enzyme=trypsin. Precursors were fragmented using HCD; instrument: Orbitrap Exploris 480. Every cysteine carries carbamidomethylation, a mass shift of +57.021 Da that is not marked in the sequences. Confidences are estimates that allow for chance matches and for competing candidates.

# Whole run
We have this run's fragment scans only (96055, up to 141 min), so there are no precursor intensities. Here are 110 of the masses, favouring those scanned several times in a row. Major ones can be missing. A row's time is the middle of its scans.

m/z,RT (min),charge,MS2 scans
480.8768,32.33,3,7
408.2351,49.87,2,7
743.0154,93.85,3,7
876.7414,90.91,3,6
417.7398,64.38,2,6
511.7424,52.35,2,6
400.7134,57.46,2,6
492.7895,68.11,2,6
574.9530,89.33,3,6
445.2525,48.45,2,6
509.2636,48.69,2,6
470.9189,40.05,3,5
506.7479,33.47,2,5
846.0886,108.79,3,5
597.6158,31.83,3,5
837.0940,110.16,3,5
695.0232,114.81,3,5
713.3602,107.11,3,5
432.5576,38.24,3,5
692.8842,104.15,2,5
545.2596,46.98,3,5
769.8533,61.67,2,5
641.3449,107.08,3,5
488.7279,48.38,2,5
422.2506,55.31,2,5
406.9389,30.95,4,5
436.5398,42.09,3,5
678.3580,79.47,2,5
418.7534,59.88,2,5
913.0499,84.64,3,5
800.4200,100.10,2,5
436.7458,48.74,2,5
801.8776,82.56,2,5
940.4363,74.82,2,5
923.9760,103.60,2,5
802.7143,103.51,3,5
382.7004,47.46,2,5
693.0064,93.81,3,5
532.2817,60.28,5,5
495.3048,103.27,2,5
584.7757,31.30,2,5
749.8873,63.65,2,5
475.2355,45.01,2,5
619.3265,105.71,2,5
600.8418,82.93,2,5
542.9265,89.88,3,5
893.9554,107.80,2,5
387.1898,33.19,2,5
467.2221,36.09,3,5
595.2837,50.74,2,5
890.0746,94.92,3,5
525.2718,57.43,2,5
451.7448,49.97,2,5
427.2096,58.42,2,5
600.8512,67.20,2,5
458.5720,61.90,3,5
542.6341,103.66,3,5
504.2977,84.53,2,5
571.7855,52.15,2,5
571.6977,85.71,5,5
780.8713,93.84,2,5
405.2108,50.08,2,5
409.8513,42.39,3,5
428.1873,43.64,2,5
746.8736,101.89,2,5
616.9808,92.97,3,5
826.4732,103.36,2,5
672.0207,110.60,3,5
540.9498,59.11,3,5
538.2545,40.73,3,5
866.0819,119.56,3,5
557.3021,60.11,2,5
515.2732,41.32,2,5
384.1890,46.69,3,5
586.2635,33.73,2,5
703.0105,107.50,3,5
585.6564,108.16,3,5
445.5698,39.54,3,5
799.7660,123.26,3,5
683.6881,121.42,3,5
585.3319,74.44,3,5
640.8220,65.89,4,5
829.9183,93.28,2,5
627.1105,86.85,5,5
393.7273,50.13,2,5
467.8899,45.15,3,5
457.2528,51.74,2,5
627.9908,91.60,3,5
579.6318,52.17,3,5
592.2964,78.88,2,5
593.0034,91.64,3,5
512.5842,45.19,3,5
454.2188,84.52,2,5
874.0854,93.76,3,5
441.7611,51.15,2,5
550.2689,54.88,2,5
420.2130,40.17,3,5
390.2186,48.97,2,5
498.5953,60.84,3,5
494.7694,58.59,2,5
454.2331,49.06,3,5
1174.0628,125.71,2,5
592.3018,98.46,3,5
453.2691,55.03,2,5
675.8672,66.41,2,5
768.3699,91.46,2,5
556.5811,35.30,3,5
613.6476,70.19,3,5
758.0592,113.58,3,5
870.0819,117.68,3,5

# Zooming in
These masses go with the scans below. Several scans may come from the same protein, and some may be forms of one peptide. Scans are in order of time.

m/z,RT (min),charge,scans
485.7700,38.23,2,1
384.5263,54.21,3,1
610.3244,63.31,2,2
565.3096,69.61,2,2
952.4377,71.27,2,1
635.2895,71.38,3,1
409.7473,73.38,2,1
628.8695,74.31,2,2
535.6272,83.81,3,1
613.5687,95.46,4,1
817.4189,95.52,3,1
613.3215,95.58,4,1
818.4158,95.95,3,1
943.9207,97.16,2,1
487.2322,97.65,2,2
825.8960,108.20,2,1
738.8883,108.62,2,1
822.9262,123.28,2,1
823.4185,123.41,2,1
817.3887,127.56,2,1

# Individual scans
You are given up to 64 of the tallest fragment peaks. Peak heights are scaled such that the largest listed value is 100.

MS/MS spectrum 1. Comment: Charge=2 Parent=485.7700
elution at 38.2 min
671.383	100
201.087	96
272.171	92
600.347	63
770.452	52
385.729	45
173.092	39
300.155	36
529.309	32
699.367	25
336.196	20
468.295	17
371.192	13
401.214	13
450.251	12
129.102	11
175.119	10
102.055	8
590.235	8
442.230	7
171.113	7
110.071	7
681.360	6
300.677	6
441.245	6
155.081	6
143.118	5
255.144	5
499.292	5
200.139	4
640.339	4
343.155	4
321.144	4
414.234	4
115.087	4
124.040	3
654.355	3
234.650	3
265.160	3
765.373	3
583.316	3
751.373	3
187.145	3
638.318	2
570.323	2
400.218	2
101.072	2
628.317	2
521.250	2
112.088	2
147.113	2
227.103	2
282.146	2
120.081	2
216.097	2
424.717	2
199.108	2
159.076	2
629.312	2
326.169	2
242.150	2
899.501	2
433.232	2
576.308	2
Match: unidentified

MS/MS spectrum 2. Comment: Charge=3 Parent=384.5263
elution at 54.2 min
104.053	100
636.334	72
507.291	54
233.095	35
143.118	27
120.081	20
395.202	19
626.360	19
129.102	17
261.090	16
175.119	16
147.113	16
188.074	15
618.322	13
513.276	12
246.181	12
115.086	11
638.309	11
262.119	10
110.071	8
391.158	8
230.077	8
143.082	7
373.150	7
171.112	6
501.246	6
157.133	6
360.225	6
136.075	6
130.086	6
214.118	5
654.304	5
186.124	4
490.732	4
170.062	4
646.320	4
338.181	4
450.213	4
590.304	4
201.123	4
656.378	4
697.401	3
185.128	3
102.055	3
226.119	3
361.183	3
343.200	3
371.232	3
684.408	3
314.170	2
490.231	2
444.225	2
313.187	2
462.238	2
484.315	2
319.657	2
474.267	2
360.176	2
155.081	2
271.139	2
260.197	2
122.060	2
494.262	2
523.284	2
Match: GLDNLHYYR picked at isotope +1
Conf.: moderate
Alternative assignments: nothing close
Peaks accounted for: a2 at 143.118, y1 at 175.119, b5 at 513.276, y4 at 638.309, immonium H at 110.071, b2 at 171.112, y3 at 501.246, immonium Y at 136.075, y7++ at 490.732, y2 at 338.181, y4++ at 319.657

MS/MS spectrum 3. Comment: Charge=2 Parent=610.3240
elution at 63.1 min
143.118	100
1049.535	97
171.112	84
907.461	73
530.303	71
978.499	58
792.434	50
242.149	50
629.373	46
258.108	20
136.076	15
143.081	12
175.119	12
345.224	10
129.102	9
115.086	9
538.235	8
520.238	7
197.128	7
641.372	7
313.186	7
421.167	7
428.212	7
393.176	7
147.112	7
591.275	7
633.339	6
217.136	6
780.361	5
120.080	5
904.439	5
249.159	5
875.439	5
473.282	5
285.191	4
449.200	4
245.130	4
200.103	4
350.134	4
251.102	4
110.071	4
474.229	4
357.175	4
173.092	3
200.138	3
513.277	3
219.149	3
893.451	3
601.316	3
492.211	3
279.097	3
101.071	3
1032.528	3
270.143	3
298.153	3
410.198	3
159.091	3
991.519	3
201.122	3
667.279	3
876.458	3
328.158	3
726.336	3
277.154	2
Match: AVAADYVGQGIR
Conf.: very high
Alternative assignments: nothing close
Peaks accounted for: a2 at 143.118, y10 at 1049.535, b2 at 171.112, y8 at 907.461, y5 at 530.303, y9 at 978.499, y7 at 792.434, b3 at 242.149, y6 at 629.373, int(AAD) at 258.108, immonium Y at 136.076, int(AA) at 143.081, y1 at 175.119, y3 at 345.224, int(AA-CO) at 115.086, b4 at 313.186, b5 at 428.212, b6 at 591.275, y4 at 473.282, a4 at 285.191, int(ADYV) at 449.200, int(ADY) at 350.134, int(DY-CO) at 251.102, int(VAAD) at 357.175, y5-NH3 at 513.277, prec-H2O++ at 601.316, int(DY) at 279.097, immonium Q at 101.071, b5-H2O at 410.198

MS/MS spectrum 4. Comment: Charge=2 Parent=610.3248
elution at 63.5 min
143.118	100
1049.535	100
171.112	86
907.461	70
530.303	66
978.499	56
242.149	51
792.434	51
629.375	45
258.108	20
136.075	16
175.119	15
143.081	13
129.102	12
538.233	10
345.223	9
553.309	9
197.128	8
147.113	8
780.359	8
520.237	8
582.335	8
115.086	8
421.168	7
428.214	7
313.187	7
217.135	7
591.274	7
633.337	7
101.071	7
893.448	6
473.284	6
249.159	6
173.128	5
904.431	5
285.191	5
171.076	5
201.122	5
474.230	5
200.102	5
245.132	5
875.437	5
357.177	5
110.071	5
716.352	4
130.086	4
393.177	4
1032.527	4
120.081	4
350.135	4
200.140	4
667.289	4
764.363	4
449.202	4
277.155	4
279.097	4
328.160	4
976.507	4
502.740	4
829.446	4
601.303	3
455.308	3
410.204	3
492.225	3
The same precursor as scan 3 and at about the same time. Recurring here: scan 3's y3, y4, y5, y6, y7, y8, y9 and y10.
Match: AVAADYVGQGIR
Conf.: very high
Alternative assignments: nothing close
Peaks accounted for: a2 at 143.118, y10 at 1049.535, b2 at 171.112, y8 at 907.461, y5 at 530.303, y9 at 978.499, b3 at 242.149, y7 at 792.434, y6 at 629.375, int(AAD) at 258.108, immonium Y at 136.075, y1 at 175.119, int(AA) at 143.081, y3 at 345.223, int(AA-CO) at 115.086, int(AADY) at 421.168, b5 at 428.214, b4 at 313.187, b6 at 591.274, immonium Q at 101.071, y4 at 473.284, a4 at 285.191, int(VAAD) at 357.177, int(ADY) at 350.135, int(ADYV) at 449.202, int(DY) at 279.097, b5-H2O at 410.204

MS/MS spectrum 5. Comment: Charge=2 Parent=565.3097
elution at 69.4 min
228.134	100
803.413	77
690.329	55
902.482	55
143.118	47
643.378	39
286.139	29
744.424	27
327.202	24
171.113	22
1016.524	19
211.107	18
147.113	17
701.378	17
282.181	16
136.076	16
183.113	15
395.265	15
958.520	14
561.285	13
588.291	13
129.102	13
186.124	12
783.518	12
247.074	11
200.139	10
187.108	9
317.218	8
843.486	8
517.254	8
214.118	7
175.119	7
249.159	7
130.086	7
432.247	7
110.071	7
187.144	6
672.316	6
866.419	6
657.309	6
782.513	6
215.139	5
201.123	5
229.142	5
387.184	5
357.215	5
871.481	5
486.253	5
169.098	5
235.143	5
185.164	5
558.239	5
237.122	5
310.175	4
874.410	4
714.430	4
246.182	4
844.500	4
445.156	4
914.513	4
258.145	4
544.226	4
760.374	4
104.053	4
Match: LNVLEEDAVK
Conf.: very high
Alternative assignments: nothing close
Peaks accounted for: b2 at 228.134, y7 at 803.413, y6 at 690.329, y8 at 902.482, int(AV-CO) at 143.118, int(DAV) at 286.139, b3 at 327.202, int(AV) at 171.113, y9 at 1016.524, b2-NH3 at 211.107, y1 at 147.113, y5 at 561.285, y1-H2O at 129.102, int(NV-CO) at 186.124, a2 at 200.139, y3 at 317.218, int(NV) at 214.118, y1-NH3 at 130.086, y4 at 432.247, y6-H2O at 672.316, b8-H2O at 866.419, b3-NH3 at 310.175, y2 at 246.182, int(EEDA) at 445.156
Looks chimeric with: VGTGIIAGGPMR [z=2] - y1 at 175.119, b3 at 258.145, y5 at 517.254, y6 at 588.291, y7 at 701.378, y9 at 871.481

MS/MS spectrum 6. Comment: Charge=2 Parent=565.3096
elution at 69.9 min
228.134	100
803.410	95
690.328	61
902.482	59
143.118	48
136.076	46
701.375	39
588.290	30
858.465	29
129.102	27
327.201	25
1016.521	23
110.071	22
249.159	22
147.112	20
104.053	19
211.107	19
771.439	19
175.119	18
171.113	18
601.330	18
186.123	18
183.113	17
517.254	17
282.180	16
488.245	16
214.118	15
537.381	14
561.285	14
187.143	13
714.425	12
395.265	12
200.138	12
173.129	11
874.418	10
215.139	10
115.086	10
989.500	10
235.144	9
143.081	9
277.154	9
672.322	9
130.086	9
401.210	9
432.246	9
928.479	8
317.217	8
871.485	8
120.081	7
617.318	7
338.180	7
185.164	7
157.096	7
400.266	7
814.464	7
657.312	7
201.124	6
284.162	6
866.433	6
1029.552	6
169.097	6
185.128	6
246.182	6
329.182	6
Same precursor as scan 5 and at about the same time. The peaks in common include that scan's y2, y3, y4, y5, y6, y7, y8 and y9.
Match: LNVLEEDAVK
Conf.: very high
Alternative assignments: nothing close
Peaks accounted for: b2 at 228.134, y7 at 803.410, y6 at 690.328, y8 at 902.482, int(AV-CO) at 143.118, y1-H2O at 129.102, b3 at 327.201, y9 at 1016.521, y1 at 147.112, b2-NH3 at 211.107, int(AV) at 171.113, int(NV-CO) at 186.123, int(NV) at 214.118, y5 at 561.285, a2 at 200.138, y6-H2O at 672.322, y1-NH3 at 130.086, y4 at 432.246, y3 at 317.217, y2 at 246.182
Looks chimeric with: AAMSGLLSPER [z=2] - b2 at 143.081, y1 at 175.119, y4 at 488.245, y5 at 601.330, y7 at 771.439, y8 at 858.465, y9 at 989.500

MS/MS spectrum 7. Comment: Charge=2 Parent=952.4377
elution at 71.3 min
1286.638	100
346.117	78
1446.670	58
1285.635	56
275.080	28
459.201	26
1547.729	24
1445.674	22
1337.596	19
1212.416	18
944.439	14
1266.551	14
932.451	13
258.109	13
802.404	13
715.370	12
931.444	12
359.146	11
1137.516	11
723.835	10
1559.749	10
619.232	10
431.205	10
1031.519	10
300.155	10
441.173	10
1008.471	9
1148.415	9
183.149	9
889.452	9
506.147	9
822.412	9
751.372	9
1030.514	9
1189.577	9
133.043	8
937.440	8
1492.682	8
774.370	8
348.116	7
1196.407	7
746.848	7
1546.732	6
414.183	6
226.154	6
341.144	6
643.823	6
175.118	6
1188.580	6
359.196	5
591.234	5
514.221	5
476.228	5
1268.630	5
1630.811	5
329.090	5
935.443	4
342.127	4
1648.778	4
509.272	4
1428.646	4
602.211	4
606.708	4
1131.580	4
Match: CNAICPGTVESPSLQDR
Conf.: very high
Alternative assignments: nothing close
Peaks accounted for: b3 at 346.117, y12 at 1285.635, b2 at 275.080, b4 at 459.201, y13 at 1445.674, y8 M+1 at 932.451, y7 at 802.404, y6 at 715.370, y8 at 931.444, b5 at 619.232, a4 at 431.205, y9 M+1 at 1031.519, y9 at 1030.514, a1 at 133.043, y1 at 175.118, y11 at 1188.580, a5 at 591.234, b3-NH3 at 329.090, y13-NH3 at 1428.646, b5-NH3 at 602.211

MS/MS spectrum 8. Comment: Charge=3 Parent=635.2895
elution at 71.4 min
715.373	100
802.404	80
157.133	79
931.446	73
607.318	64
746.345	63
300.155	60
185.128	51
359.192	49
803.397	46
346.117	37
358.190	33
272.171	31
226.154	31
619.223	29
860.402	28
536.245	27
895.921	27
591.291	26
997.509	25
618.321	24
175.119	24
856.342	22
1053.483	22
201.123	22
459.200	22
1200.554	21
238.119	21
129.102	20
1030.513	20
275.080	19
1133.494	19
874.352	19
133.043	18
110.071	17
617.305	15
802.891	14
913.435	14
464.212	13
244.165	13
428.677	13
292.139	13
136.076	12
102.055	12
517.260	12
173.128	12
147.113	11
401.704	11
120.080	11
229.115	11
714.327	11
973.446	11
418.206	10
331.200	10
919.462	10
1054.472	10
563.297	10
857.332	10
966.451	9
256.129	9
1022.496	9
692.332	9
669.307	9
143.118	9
The same neutral mass as scan 7, in a different charge state and at about the same time. Shared peaks include scan 7's b2, b3, b4, y1, y6, y7, y8 and y9.
Match: CNAICPGTVESPSLQDR
Conf.: very high
Alternative assignments: nothing close
Peaks accounted for: y6 at 715.373, y7 at 802.404, y8 at 931.446, b3 at 346.117, y6++ at 358.190, y5 at 618.321, y1 at 175.119, b8-H2O at 856.342, b4 at 459.200, int(PGT-H2O) at 238.119, y9 at 1030.513, b2 at 275.080, b8 at 874.352, a1 at 133.043, y8-H2O at 913.435, immonium E at 102.055, y7++ at 401.704, y13-H2O++ at 714.327, y3 at 418.206, b8-NH3 at 857.332, int(PGT) at 256.129
Looks chimeric with: LADLPGHFSYSTQQPKD [z=3] - b2 at 185.128, b3 at 300.155, y3 at 359.192, y8 at 966.451, y9 at 1053.483, y10 at 1200.554

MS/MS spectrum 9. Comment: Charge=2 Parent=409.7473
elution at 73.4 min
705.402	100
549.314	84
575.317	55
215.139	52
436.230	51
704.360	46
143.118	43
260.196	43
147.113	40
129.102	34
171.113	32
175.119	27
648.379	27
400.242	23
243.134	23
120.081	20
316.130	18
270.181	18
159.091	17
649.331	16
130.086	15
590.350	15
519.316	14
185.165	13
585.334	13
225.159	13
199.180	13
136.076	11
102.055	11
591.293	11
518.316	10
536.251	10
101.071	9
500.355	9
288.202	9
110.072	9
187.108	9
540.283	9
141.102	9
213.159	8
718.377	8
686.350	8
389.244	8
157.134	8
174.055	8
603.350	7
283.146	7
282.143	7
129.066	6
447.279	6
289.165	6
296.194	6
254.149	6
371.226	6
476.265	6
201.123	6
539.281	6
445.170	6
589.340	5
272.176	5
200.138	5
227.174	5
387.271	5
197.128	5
Match: LGVLFNR
Conf.: high
Alternative assignments: nothing close
Peaks accounted for: y6 at 705.402, y4 at 549.314, y3 at 436.230, a2 at 143.118, b2 at 171.113, y1 at 175.119, y5 at 648.379, immonium F at 120.081, b3 at 270.181, y2 at 289.165

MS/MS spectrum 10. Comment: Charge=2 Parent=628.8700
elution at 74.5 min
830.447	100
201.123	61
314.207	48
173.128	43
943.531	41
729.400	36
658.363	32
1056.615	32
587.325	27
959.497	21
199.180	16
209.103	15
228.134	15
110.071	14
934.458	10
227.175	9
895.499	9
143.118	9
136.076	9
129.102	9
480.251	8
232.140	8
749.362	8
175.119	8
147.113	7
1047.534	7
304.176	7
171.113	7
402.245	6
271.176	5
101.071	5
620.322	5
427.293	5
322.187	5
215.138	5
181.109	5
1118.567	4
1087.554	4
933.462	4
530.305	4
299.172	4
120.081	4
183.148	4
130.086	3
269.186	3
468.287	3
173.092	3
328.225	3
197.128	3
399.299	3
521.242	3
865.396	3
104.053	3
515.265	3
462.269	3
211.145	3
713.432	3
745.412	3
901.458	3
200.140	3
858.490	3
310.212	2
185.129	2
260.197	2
Match: TVLITAAGQGIGR
Conf.: very high
Alternative assignments: nothing close
Peaks accounted for: y9 at 830.447, b2 at 201.123, b3 at 314.207, a2 at 173.128, y10 at 943.531, y8 at 729.400, y7 at 658.363, y11 at 1056.615, y6 at 587.325, int(LI-CO) at 199.180, int(GIG) at 228.134, int(LI) at 227.175, int(GI-CO) at 143.118, y2 at 232.140, y1 at 175.119, int(GI) at 171.113, y4 at 402.245, immonium Q at 101.071, b4 at 427.293, int(IT) at 215.138, y5 at 530.305, int(QGI) at 299.172, int(TA) at 173.092, int(LIT) at 328.225, int(IT-H2O) at 197.128, a4 at 399.299, int(LIT-H2O) at 310.212

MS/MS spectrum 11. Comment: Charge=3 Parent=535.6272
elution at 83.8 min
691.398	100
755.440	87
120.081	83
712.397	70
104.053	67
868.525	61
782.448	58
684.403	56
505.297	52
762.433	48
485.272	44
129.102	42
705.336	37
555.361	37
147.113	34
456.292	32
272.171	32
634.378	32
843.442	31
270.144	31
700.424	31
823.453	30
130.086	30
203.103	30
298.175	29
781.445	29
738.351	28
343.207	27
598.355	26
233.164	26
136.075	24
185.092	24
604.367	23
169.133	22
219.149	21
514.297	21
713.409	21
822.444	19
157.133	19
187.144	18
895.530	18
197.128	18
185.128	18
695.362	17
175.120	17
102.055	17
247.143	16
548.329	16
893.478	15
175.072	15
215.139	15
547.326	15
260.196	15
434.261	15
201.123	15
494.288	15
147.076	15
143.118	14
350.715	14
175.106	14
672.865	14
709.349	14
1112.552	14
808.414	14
Match: KDGAIINMASVASSIK
Conf.: very high
Alternative assignments: nothing close
Peaks accounted for: y7 at 691.398, b7 at 712.397, immonium M at 104.053, a7 at 684.403, y5 at 505.297, y8 at 762.433, b5 at 485.272, y1-H2O at 129.102, y1 at 147.113, b8 at 843.442, y1-NH3 at 130.086, b6 at 598.355, y6 at 604.367, y9 at 893.478, y2 at 260.196, y4 at 434.261, y14-NH3++ at 672.865

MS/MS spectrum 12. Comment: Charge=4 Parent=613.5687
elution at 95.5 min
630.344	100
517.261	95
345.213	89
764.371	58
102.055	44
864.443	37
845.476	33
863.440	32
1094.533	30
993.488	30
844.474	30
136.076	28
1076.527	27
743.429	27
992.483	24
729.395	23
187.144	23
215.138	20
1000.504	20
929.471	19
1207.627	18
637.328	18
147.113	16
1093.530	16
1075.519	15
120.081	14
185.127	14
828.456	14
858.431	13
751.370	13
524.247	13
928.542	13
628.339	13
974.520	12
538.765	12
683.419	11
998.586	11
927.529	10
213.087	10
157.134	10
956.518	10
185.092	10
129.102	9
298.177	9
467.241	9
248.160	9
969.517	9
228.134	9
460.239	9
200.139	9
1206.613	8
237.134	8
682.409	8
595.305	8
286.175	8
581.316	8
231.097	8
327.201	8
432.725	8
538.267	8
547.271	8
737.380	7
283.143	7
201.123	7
Match: VHATDINTEALATLAAETGVSTHK picked at isotope +1
Conf.: high
Alternative assignments: nothing close
Peaks accounted for: immonium E at 102.055, y7 at 729.395, y10 at 1000.504, y9 at 929.471, b6 at 637.328, y1 at 147.113, b22-NH3++ at 1075.519, y8 at 858.431, b7 at 751.370, b5 at 524.247, y6 at 628.339, y1-H2O at 129.102, b2 at 237.134
Looks chimeric with: YFRPAEVETLLGDPTK [z=3] - y2 at 248.160, y3 at 345.213, y4 at 460.239, b3 at 467.241, y5 at 517.261, y6 at 630.344, y7 at 743.429, b6 at 764.371, y8 at 844.474, b7 at 863.440, b8 at 992.483, b9 at 1093.530, b10 at 1206.613

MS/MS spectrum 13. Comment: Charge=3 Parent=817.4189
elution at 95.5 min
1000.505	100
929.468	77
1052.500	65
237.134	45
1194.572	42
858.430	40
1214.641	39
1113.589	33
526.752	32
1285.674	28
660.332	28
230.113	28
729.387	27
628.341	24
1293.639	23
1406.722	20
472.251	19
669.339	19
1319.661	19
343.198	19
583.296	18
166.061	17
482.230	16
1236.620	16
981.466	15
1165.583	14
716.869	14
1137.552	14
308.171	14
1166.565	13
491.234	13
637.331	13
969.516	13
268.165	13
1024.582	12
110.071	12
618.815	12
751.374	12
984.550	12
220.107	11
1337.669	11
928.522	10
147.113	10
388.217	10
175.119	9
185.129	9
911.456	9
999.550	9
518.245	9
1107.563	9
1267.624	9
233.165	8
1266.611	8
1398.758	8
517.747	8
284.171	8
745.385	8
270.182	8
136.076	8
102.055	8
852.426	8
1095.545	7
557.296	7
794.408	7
Match: VHATDINTEALATLAAETGVSTHK
Conf.: very high
Alternative assignments: nothing close
Peaks accounted for: y10 at 1000.505, y9 at 929.468, b10 at 1052.500, b2 at 237.134, y8 at 858.430, y12 at 1214.641, y11 at 1113.589, b10++ at 526.752, y13 at 1285.674, b13-H2O++ at 660.332, y7 at 729.387, y6 at 628.341, y4 at 472.251, b13++ at 669.339, b13-H2O at 1319.661, b11++ at 583.296, b9-H2O++ at 482.230, b12 at 1236.620, b9 at 981.466, b11 at 1165.583, b14-H2O++ at 716.869, b3 at 308.171, b9++ at 491.234, b6 at 637.331, immonium H at 110.071, b12++ at 618.815, b7 at 751.374, b13 at 1337.669, y1 at 147.113, int(AL) at 185.129, y9-H2O at 911.456, b10-NH3++ at 518.245, y22++ at 1107.563, y14 at 1398.758, b10-H2O++ at 517.747, y2 at 284.171, immonium E at 102.055, b8 at 852.426, y11++ at 557.296
Looks chimeric with: TQLVGDDLFVTNSAR [z=2] - y1 at 175.119, b2 at 230.113, b3 at 343.198, y10 at 1137.552, y11 at 1194.572, y12 at 1293.639, y13 at 1406.722

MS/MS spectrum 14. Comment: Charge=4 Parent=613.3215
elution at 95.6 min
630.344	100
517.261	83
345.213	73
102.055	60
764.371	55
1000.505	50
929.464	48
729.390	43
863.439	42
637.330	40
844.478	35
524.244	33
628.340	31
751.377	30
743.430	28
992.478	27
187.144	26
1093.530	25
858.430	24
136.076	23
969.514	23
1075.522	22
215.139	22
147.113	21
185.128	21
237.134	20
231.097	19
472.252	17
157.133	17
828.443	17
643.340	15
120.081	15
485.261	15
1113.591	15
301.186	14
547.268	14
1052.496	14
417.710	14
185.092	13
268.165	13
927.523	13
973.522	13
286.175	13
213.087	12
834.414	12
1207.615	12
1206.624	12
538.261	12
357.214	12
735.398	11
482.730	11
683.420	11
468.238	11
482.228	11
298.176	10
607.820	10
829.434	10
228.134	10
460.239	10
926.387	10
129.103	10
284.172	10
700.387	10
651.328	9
Same neutral mass as scan 13, at another charge and at about the same time. Recurring here: scan 13's y2, y4, y6, y7, y8, y9, y10 and y11.
Match: VHATDINTEALATLAAETGVSTHK
Conf.: very high
Alternative assignments: nothing close
Peaks accounted for: immonium E at 102.055, y10 at 1000.505, y9 at 929.464, y7 at 729.390, b6 at 637.330, b5 at 524.244, y6 at 628.340, b7 at 751.377, y8 at 858.430, b22-NH3++ at 1075.522, y1 at 147.113, b2 at 237.134, y4 at 472.252, y13++ at 643.340, y11 at 1113.591, b10 at 1052.496, b8-H2O++ at 417.710, int(LAT-H2O) at 268.165, int(LAT) at 286.175, b8-H2O at 834.414, int(ALAT) at 357.214, y15++ at 735.398, b9-NH3++ at 482.730, b9-H2O++ at 482.228, y12++ at 607.820, y1-H2O at 129.103, y2 at 284.172
Looks chimeric with: YFRPAEVETLLGDPTK [z=3] - y3 at 345.213, y4 at 460.239, y5 at 517.261, y6 at 630.344, y7 at 743.430, b6 at 764.371, y8 at 844.478, b7 at 863.439, y9 at 973.522, b8 at 992.478, b9 at 1093.530

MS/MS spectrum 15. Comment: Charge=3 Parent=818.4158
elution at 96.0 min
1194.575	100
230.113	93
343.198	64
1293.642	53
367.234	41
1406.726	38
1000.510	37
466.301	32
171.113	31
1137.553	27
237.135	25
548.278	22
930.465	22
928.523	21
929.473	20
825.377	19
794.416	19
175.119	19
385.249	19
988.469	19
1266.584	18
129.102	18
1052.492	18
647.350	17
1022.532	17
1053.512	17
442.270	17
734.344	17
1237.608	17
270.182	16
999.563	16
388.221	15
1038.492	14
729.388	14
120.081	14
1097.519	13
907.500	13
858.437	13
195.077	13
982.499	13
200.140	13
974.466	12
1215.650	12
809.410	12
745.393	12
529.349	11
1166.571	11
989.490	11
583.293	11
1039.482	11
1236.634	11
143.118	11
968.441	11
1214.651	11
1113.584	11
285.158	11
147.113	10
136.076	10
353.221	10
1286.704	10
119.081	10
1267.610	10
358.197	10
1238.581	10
Match: VHATDIDTEALATLAAETGVSTHK picked at isotope +2
Conf.: high
Alternative assignments: nothing close
Peaks accounted for: y10 at 1000.510, b2 at 237.135, y9 at 929.473, y1-H2O at 129.102, b7-H2O at 734.344, b12 at 1237.608, y7 at 729.388, y8 at 858.437, y10-H2O at 982.499, y12 M+1 at 1215.650, b11 at 1166.571, y12 at 1214.651, y11 at 1113.584, y1 at 147.113

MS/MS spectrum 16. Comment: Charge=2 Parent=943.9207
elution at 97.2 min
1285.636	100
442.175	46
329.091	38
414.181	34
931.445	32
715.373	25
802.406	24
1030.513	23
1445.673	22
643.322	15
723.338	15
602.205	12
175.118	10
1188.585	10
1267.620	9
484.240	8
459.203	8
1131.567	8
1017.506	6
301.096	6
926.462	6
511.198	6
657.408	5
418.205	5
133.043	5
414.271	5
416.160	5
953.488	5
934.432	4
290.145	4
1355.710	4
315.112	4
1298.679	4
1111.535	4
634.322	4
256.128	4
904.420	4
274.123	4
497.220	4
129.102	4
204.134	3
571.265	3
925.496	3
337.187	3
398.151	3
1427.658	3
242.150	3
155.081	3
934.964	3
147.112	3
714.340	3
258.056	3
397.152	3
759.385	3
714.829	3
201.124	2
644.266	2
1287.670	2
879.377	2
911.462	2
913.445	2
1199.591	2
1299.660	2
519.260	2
Relative to scan 8, the neutral mass is about 17.02 Da lighter. The peaks in common include that scan's y1, y3, y6, y7, y8 and y9. Shifted by that mass: that scan's b2 to 258.056, b3 to 329.091, b4 to 442.175.
Match: CN[Ammonia-loss]AICPGTVESPSLQDR
Conf.: moderate
Alternative assignments: nothing close
Peaks accounted for: y12 at 1285.636, b4 at 442.175, b3 at 329.091, a4 at 414.181, y8 at 931.445, y6 at 715.373, y7 at 802.406, y9 at 1030.513, y13 at 1445.673, y12++ at 643.322, y13++ at 723.338, b5 at 602.205, y1 at 175.118, y11 at 1188.585, y12-H2O at 1267.620, int(PGTVE) at 484.240, y10 at 1131.567, a3 at 301.096, y3 at 418.205, a1 at 133.043, int(CPGT) at 416.160, y2 at 290.145, int(CPG) at 315.112, y12-H2O++ at 634.322, int(PGT) at 256.128, int(IC) at 274.123, y13-H2O at 1427.658, int(LQ) at 242.150, int(PG) at 155.081, b2 at 258.056, y13-NH3++ at 714.829, int(TV) at 201.124

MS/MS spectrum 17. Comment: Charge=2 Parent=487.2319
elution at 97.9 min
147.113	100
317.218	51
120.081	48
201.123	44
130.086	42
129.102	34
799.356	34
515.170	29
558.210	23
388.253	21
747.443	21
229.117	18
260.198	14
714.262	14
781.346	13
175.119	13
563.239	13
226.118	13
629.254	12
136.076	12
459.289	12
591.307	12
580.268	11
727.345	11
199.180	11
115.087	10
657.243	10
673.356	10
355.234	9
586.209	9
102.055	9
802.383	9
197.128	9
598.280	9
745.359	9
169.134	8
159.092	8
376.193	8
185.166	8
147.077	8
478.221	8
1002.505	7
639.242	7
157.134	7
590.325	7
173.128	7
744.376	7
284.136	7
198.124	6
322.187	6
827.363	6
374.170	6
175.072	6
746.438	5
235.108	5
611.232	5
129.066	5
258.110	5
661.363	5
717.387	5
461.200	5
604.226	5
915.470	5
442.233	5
Match: unassigned

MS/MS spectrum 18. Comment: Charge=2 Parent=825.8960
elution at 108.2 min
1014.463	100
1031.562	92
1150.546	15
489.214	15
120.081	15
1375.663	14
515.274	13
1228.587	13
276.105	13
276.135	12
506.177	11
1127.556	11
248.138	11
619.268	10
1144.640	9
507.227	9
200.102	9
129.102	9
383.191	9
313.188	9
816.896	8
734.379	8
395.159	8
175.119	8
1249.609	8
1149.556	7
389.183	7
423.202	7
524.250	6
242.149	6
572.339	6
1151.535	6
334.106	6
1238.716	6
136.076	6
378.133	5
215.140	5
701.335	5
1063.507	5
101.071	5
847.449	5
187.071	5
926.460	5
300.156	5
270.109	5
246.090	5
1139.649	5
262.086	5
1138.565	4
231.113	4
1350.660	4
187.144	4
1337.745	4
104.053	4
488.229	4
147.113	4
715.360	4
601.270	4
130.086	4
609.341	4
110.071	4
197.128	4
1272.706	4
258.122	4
Match: QFFTLPSEGEPGWR
Conf.: very high
Alternative assignments: nothing close
Peaks accounted for: y9 at 1014.463, immonium F at 120.081, y12 at 1375.663, y4 at 515.274, y11 at 1228.587, b2 at 276.135, y10 at 1127.556, a2 at 248.138, b4-NH3 at 507.227, prec-H2O++ at 816.896, b6 at 734.379, y1 at 175.119, b3 at 423.202, b4 at 524.250, y6 at 701.335, a1 at 101.071, b2-H2O at 258.122

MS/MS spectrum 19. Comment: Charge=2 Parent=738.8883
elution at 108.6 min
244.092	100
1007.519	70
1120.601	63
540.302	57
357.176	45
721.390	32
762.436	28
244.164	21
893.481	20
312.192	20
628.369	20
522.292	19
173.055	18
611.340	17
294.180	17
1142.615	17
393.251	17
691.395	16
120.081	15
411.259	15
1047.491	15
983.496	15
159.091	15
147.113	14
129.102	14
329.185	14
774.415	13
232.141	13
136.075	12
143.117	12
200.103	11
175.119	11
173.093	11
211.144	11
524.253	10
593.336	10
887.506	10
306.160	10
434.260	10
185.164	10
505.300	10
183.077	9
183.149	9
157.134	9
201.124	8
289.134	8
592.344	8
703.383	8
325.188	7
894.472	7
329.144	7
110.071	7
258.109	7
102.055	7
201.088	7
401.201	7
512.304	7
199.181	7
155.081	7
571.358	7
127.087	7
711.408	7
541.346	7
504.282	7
Compared with scan 11, the neutral mass is about 128.10 Da lighter. The peaks in common include that scan's y1, y4, y5, y7, y8 and y9. Shifted by that mass: that scan's b5 to 357.176 (b4 here).
Match: DGAIINMASVASSIK
Conf.: very high
Alternative assignments: nothing close
Peaks accounted for: b3 at 244.092, y10 at 1007.519, y11 at 1120.601, b4 at 357.176, y8 at 762.436, y9 at 893.481, b2 at 173.055, y7 at 691.395, y1 at 147.113, y1-H2O at 129.102, y4 at 434.260, y5 at 505.300

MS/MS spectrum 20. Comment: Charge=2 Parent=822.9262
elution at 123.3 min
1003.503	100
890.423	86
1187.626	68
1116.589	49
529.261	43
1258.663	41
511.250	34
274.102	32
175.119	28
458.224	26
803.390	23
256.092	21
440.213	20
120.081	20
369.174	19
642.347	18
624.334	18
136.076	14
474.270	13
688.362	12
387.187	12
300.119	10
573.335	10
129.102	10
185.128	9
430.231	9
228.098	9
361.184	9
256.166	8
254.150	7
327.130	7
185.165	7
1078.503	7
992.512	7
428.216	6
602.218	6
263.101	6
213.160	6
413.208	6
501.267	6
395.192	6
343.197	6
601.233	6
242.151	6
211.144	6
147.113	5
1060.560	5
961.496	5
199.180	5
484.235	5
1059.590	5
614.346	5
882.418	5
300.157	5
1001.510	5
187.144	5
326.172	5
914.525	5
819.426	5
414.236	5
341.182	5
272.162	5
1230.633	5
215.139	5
Match: DGTLAAILSDDVLADR
Conf.: very high
Alternative assignments: nothing close
Peaks accounted for: y9 at 1003.503, y8 at 890.423, y11 at 1187.626, y10 at 1116.589, b6 at 529.261, y12 at 1258.663, b6-H2O at 511.250, b3 at 274.102, y1 at 175.119, b5 at 458.224, y7 at 803.390, b3-H2O at 256.092, b5-H2O at 440.213, b4-H2O at 369.174, b7 at 642.347, b7-H2O at 624.334, y4 at 474.270, y6 at 688.362, b4 at 387.187, y5 at 573.335, int(LA) at 185.128, a5 at 430.231, y3 at 361.184, int(LAA) at 256.166, int(GTL-H2O) at 254.150, int(VL-CO) at 185.165, int(VL) at 213.160, a6 at 501.267, int(GTLA) at 343.197, a7 at 614.346, int(LAD) at 300.157, int(TL-CO) at 187.144, int(GTL) at 272.162, int(TL) at 215.139

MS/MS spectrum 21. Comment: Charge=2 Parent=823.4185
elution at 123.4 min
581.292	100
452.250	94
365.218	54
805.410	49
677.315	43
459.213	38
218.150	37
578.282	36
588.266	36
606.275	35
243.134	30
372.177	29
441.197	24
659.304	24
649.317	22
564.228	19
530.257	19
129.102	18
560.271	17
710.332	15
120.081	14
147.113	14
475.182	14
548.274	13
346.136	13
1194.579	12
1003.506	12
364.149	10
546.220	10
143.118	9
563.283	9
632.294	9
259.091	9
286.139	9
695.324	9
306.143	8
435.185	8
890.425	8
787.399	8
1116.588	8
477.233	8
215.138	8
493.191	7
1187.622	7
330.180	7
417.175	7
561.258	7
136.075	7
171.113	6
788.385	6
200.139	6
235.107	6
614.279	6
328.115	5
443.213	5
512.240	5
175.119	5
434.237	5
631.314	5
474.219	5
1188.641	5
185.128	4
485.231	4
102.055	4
Match: DGTLAAILSDDVLADR picked at isotope +1
Conf.: low
Alternative assignments: MDVQNEVGVKTNRR - very low
More than one sequence is compatible with the scan.
Peaks accounted for (first sequence): y9 at 1003.506, y8 at 890.425, y10 at 1116.588, y11 at 1187.622, y1 at 175.119

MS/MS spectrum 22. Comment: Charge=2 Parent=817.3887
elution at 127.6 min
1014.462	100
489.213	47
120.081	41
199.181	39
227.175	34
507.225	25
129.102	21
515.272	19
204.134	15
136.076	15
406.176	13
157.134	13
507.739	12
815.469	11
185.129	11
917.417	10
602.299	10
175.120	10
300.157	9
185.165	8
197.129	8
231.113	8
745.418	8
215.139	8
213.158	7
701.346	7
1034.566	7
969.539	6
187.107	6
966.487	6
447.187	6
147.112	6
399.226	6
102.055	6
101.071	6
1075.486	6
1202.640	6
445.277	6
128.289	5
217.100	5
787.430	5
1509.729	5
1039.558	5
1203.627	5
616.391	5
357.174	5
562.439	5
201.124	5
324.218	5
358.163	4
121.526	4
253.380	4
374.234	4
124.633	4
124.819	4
Relative to scan 18, this peptide measures about 17.01 Da lighter. Recurring here: that scan's y1, y4, y6 and y9. Moved by the same mass: that scan's b4 to 507.225.
Match: [Gln->pyro-Glu]-QFFTLPSEGEPGWR
Conf.: very high
Alternative assignments: nothing close
Peaks accounted for: y9 at 1014.462, b4-H2O at 489.213, immonium F at 120.081, b4 at 507.225, y4 at 515.272, b3 at 406.176, y9++ at 507.739, y8 at 917.417, b5-H2O at 602.299, y1 at 175.120, int(TL-H2O) at 197.129, a2 at 231.113, int(TL) at 215.139, y6 at 701.346, int(TLPS) at 399.226, immonium E at 102.055, immonium Q at 101.071

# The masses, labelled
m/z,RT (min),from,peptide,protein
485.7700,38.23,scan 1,unlabelled,-
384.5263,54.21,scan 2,GLDNLHYYR picked at isotope +1 (uncertain),"glgX, if the peptide is right"
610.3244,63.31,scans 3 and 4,AVAADYVGQGIR,Oxidoreductase (Q1M5D7)
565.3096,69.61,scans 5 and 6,LNVLEEDAVK,Oxidoreductase (Q1M5D7)
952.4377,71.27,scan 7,CNAICPGTVESPSLQDR,Oxidoreductase (Q1M5D7)
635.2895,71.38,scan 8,CNAICPGTVESPSLQDR,Oxidoreductase (Q1M5D7)
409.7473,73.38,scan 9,LGVLFNR,glgX
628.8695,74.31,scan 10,TVLITAAGQGIGR,Oxidoreductase (Q1M5D7)
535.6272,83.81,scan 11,KDGAIINMASVASSIK,Oxidoreductase (Q1M5D7)
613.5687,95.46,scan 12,VHATDINTEALATLAAETGVSTHK picked at isotope +1,Oxidoreductase (Q1M5D7)
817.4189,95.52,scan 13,VHATDINTEALATLAAETGVSTHK,Oxidoreductase (Q1M5D7)
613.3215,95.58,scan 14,VHATDINTEALATLAAETGVSTHK,Oxidoreductase (Q1M5D7)
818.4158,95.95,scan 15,VHATDIDTEALATLAAETGVSTHK picked at isotope +2,Oxidoreductase (Q1M5D7) (or a close relative)
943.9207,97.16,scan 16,CN[Ammonia-loss]AICPGTVESPSLQDR (uncertain),"Oxidoreductase (Q1M5D7), if the peptide is right"
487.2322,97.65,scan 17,unlabelled,-
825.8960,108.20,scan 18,QFFTLPSEGEPGWR,glgX
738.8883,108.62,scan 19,DGAIINMASVASSIK,Oxidoreductase (Q1M5D7)
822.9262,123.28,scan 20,DGTLAAILSDDVLADR,glgX
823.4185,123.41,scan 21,DGTLAAILSDDVLADR picked at isotope +1 (only a guess),"glgX, if the peptide is right"
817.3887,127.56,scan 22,[Gln->pyro-Glu]-QFFTLPSEGEPGWR,glgX

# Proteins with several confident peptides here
- Scans 3, 4, 5, 6, 7, 8, 10, 11, 12, 13, 14, 15 and 19: 8 peptides of Oxidoreductase (pRL110599, Q1M5D7, Rhizobium johnstonii). These scans cover residues 14-26, 39-72, 130-145 and 166-194 of its 249 residues. 1 of the peptides could also come from a close relative. Scan 16 may belong here too.
- Scans 9, 18, 20 and 22: 3 peptides of Glycogen debranching enzyme (glgX, Q1MBS5, Rhizobium johnstonii). These scans cover residues 341-356, 607-613 and 618-631 of its 658 residues. Scans 2 and 21 may belong here too.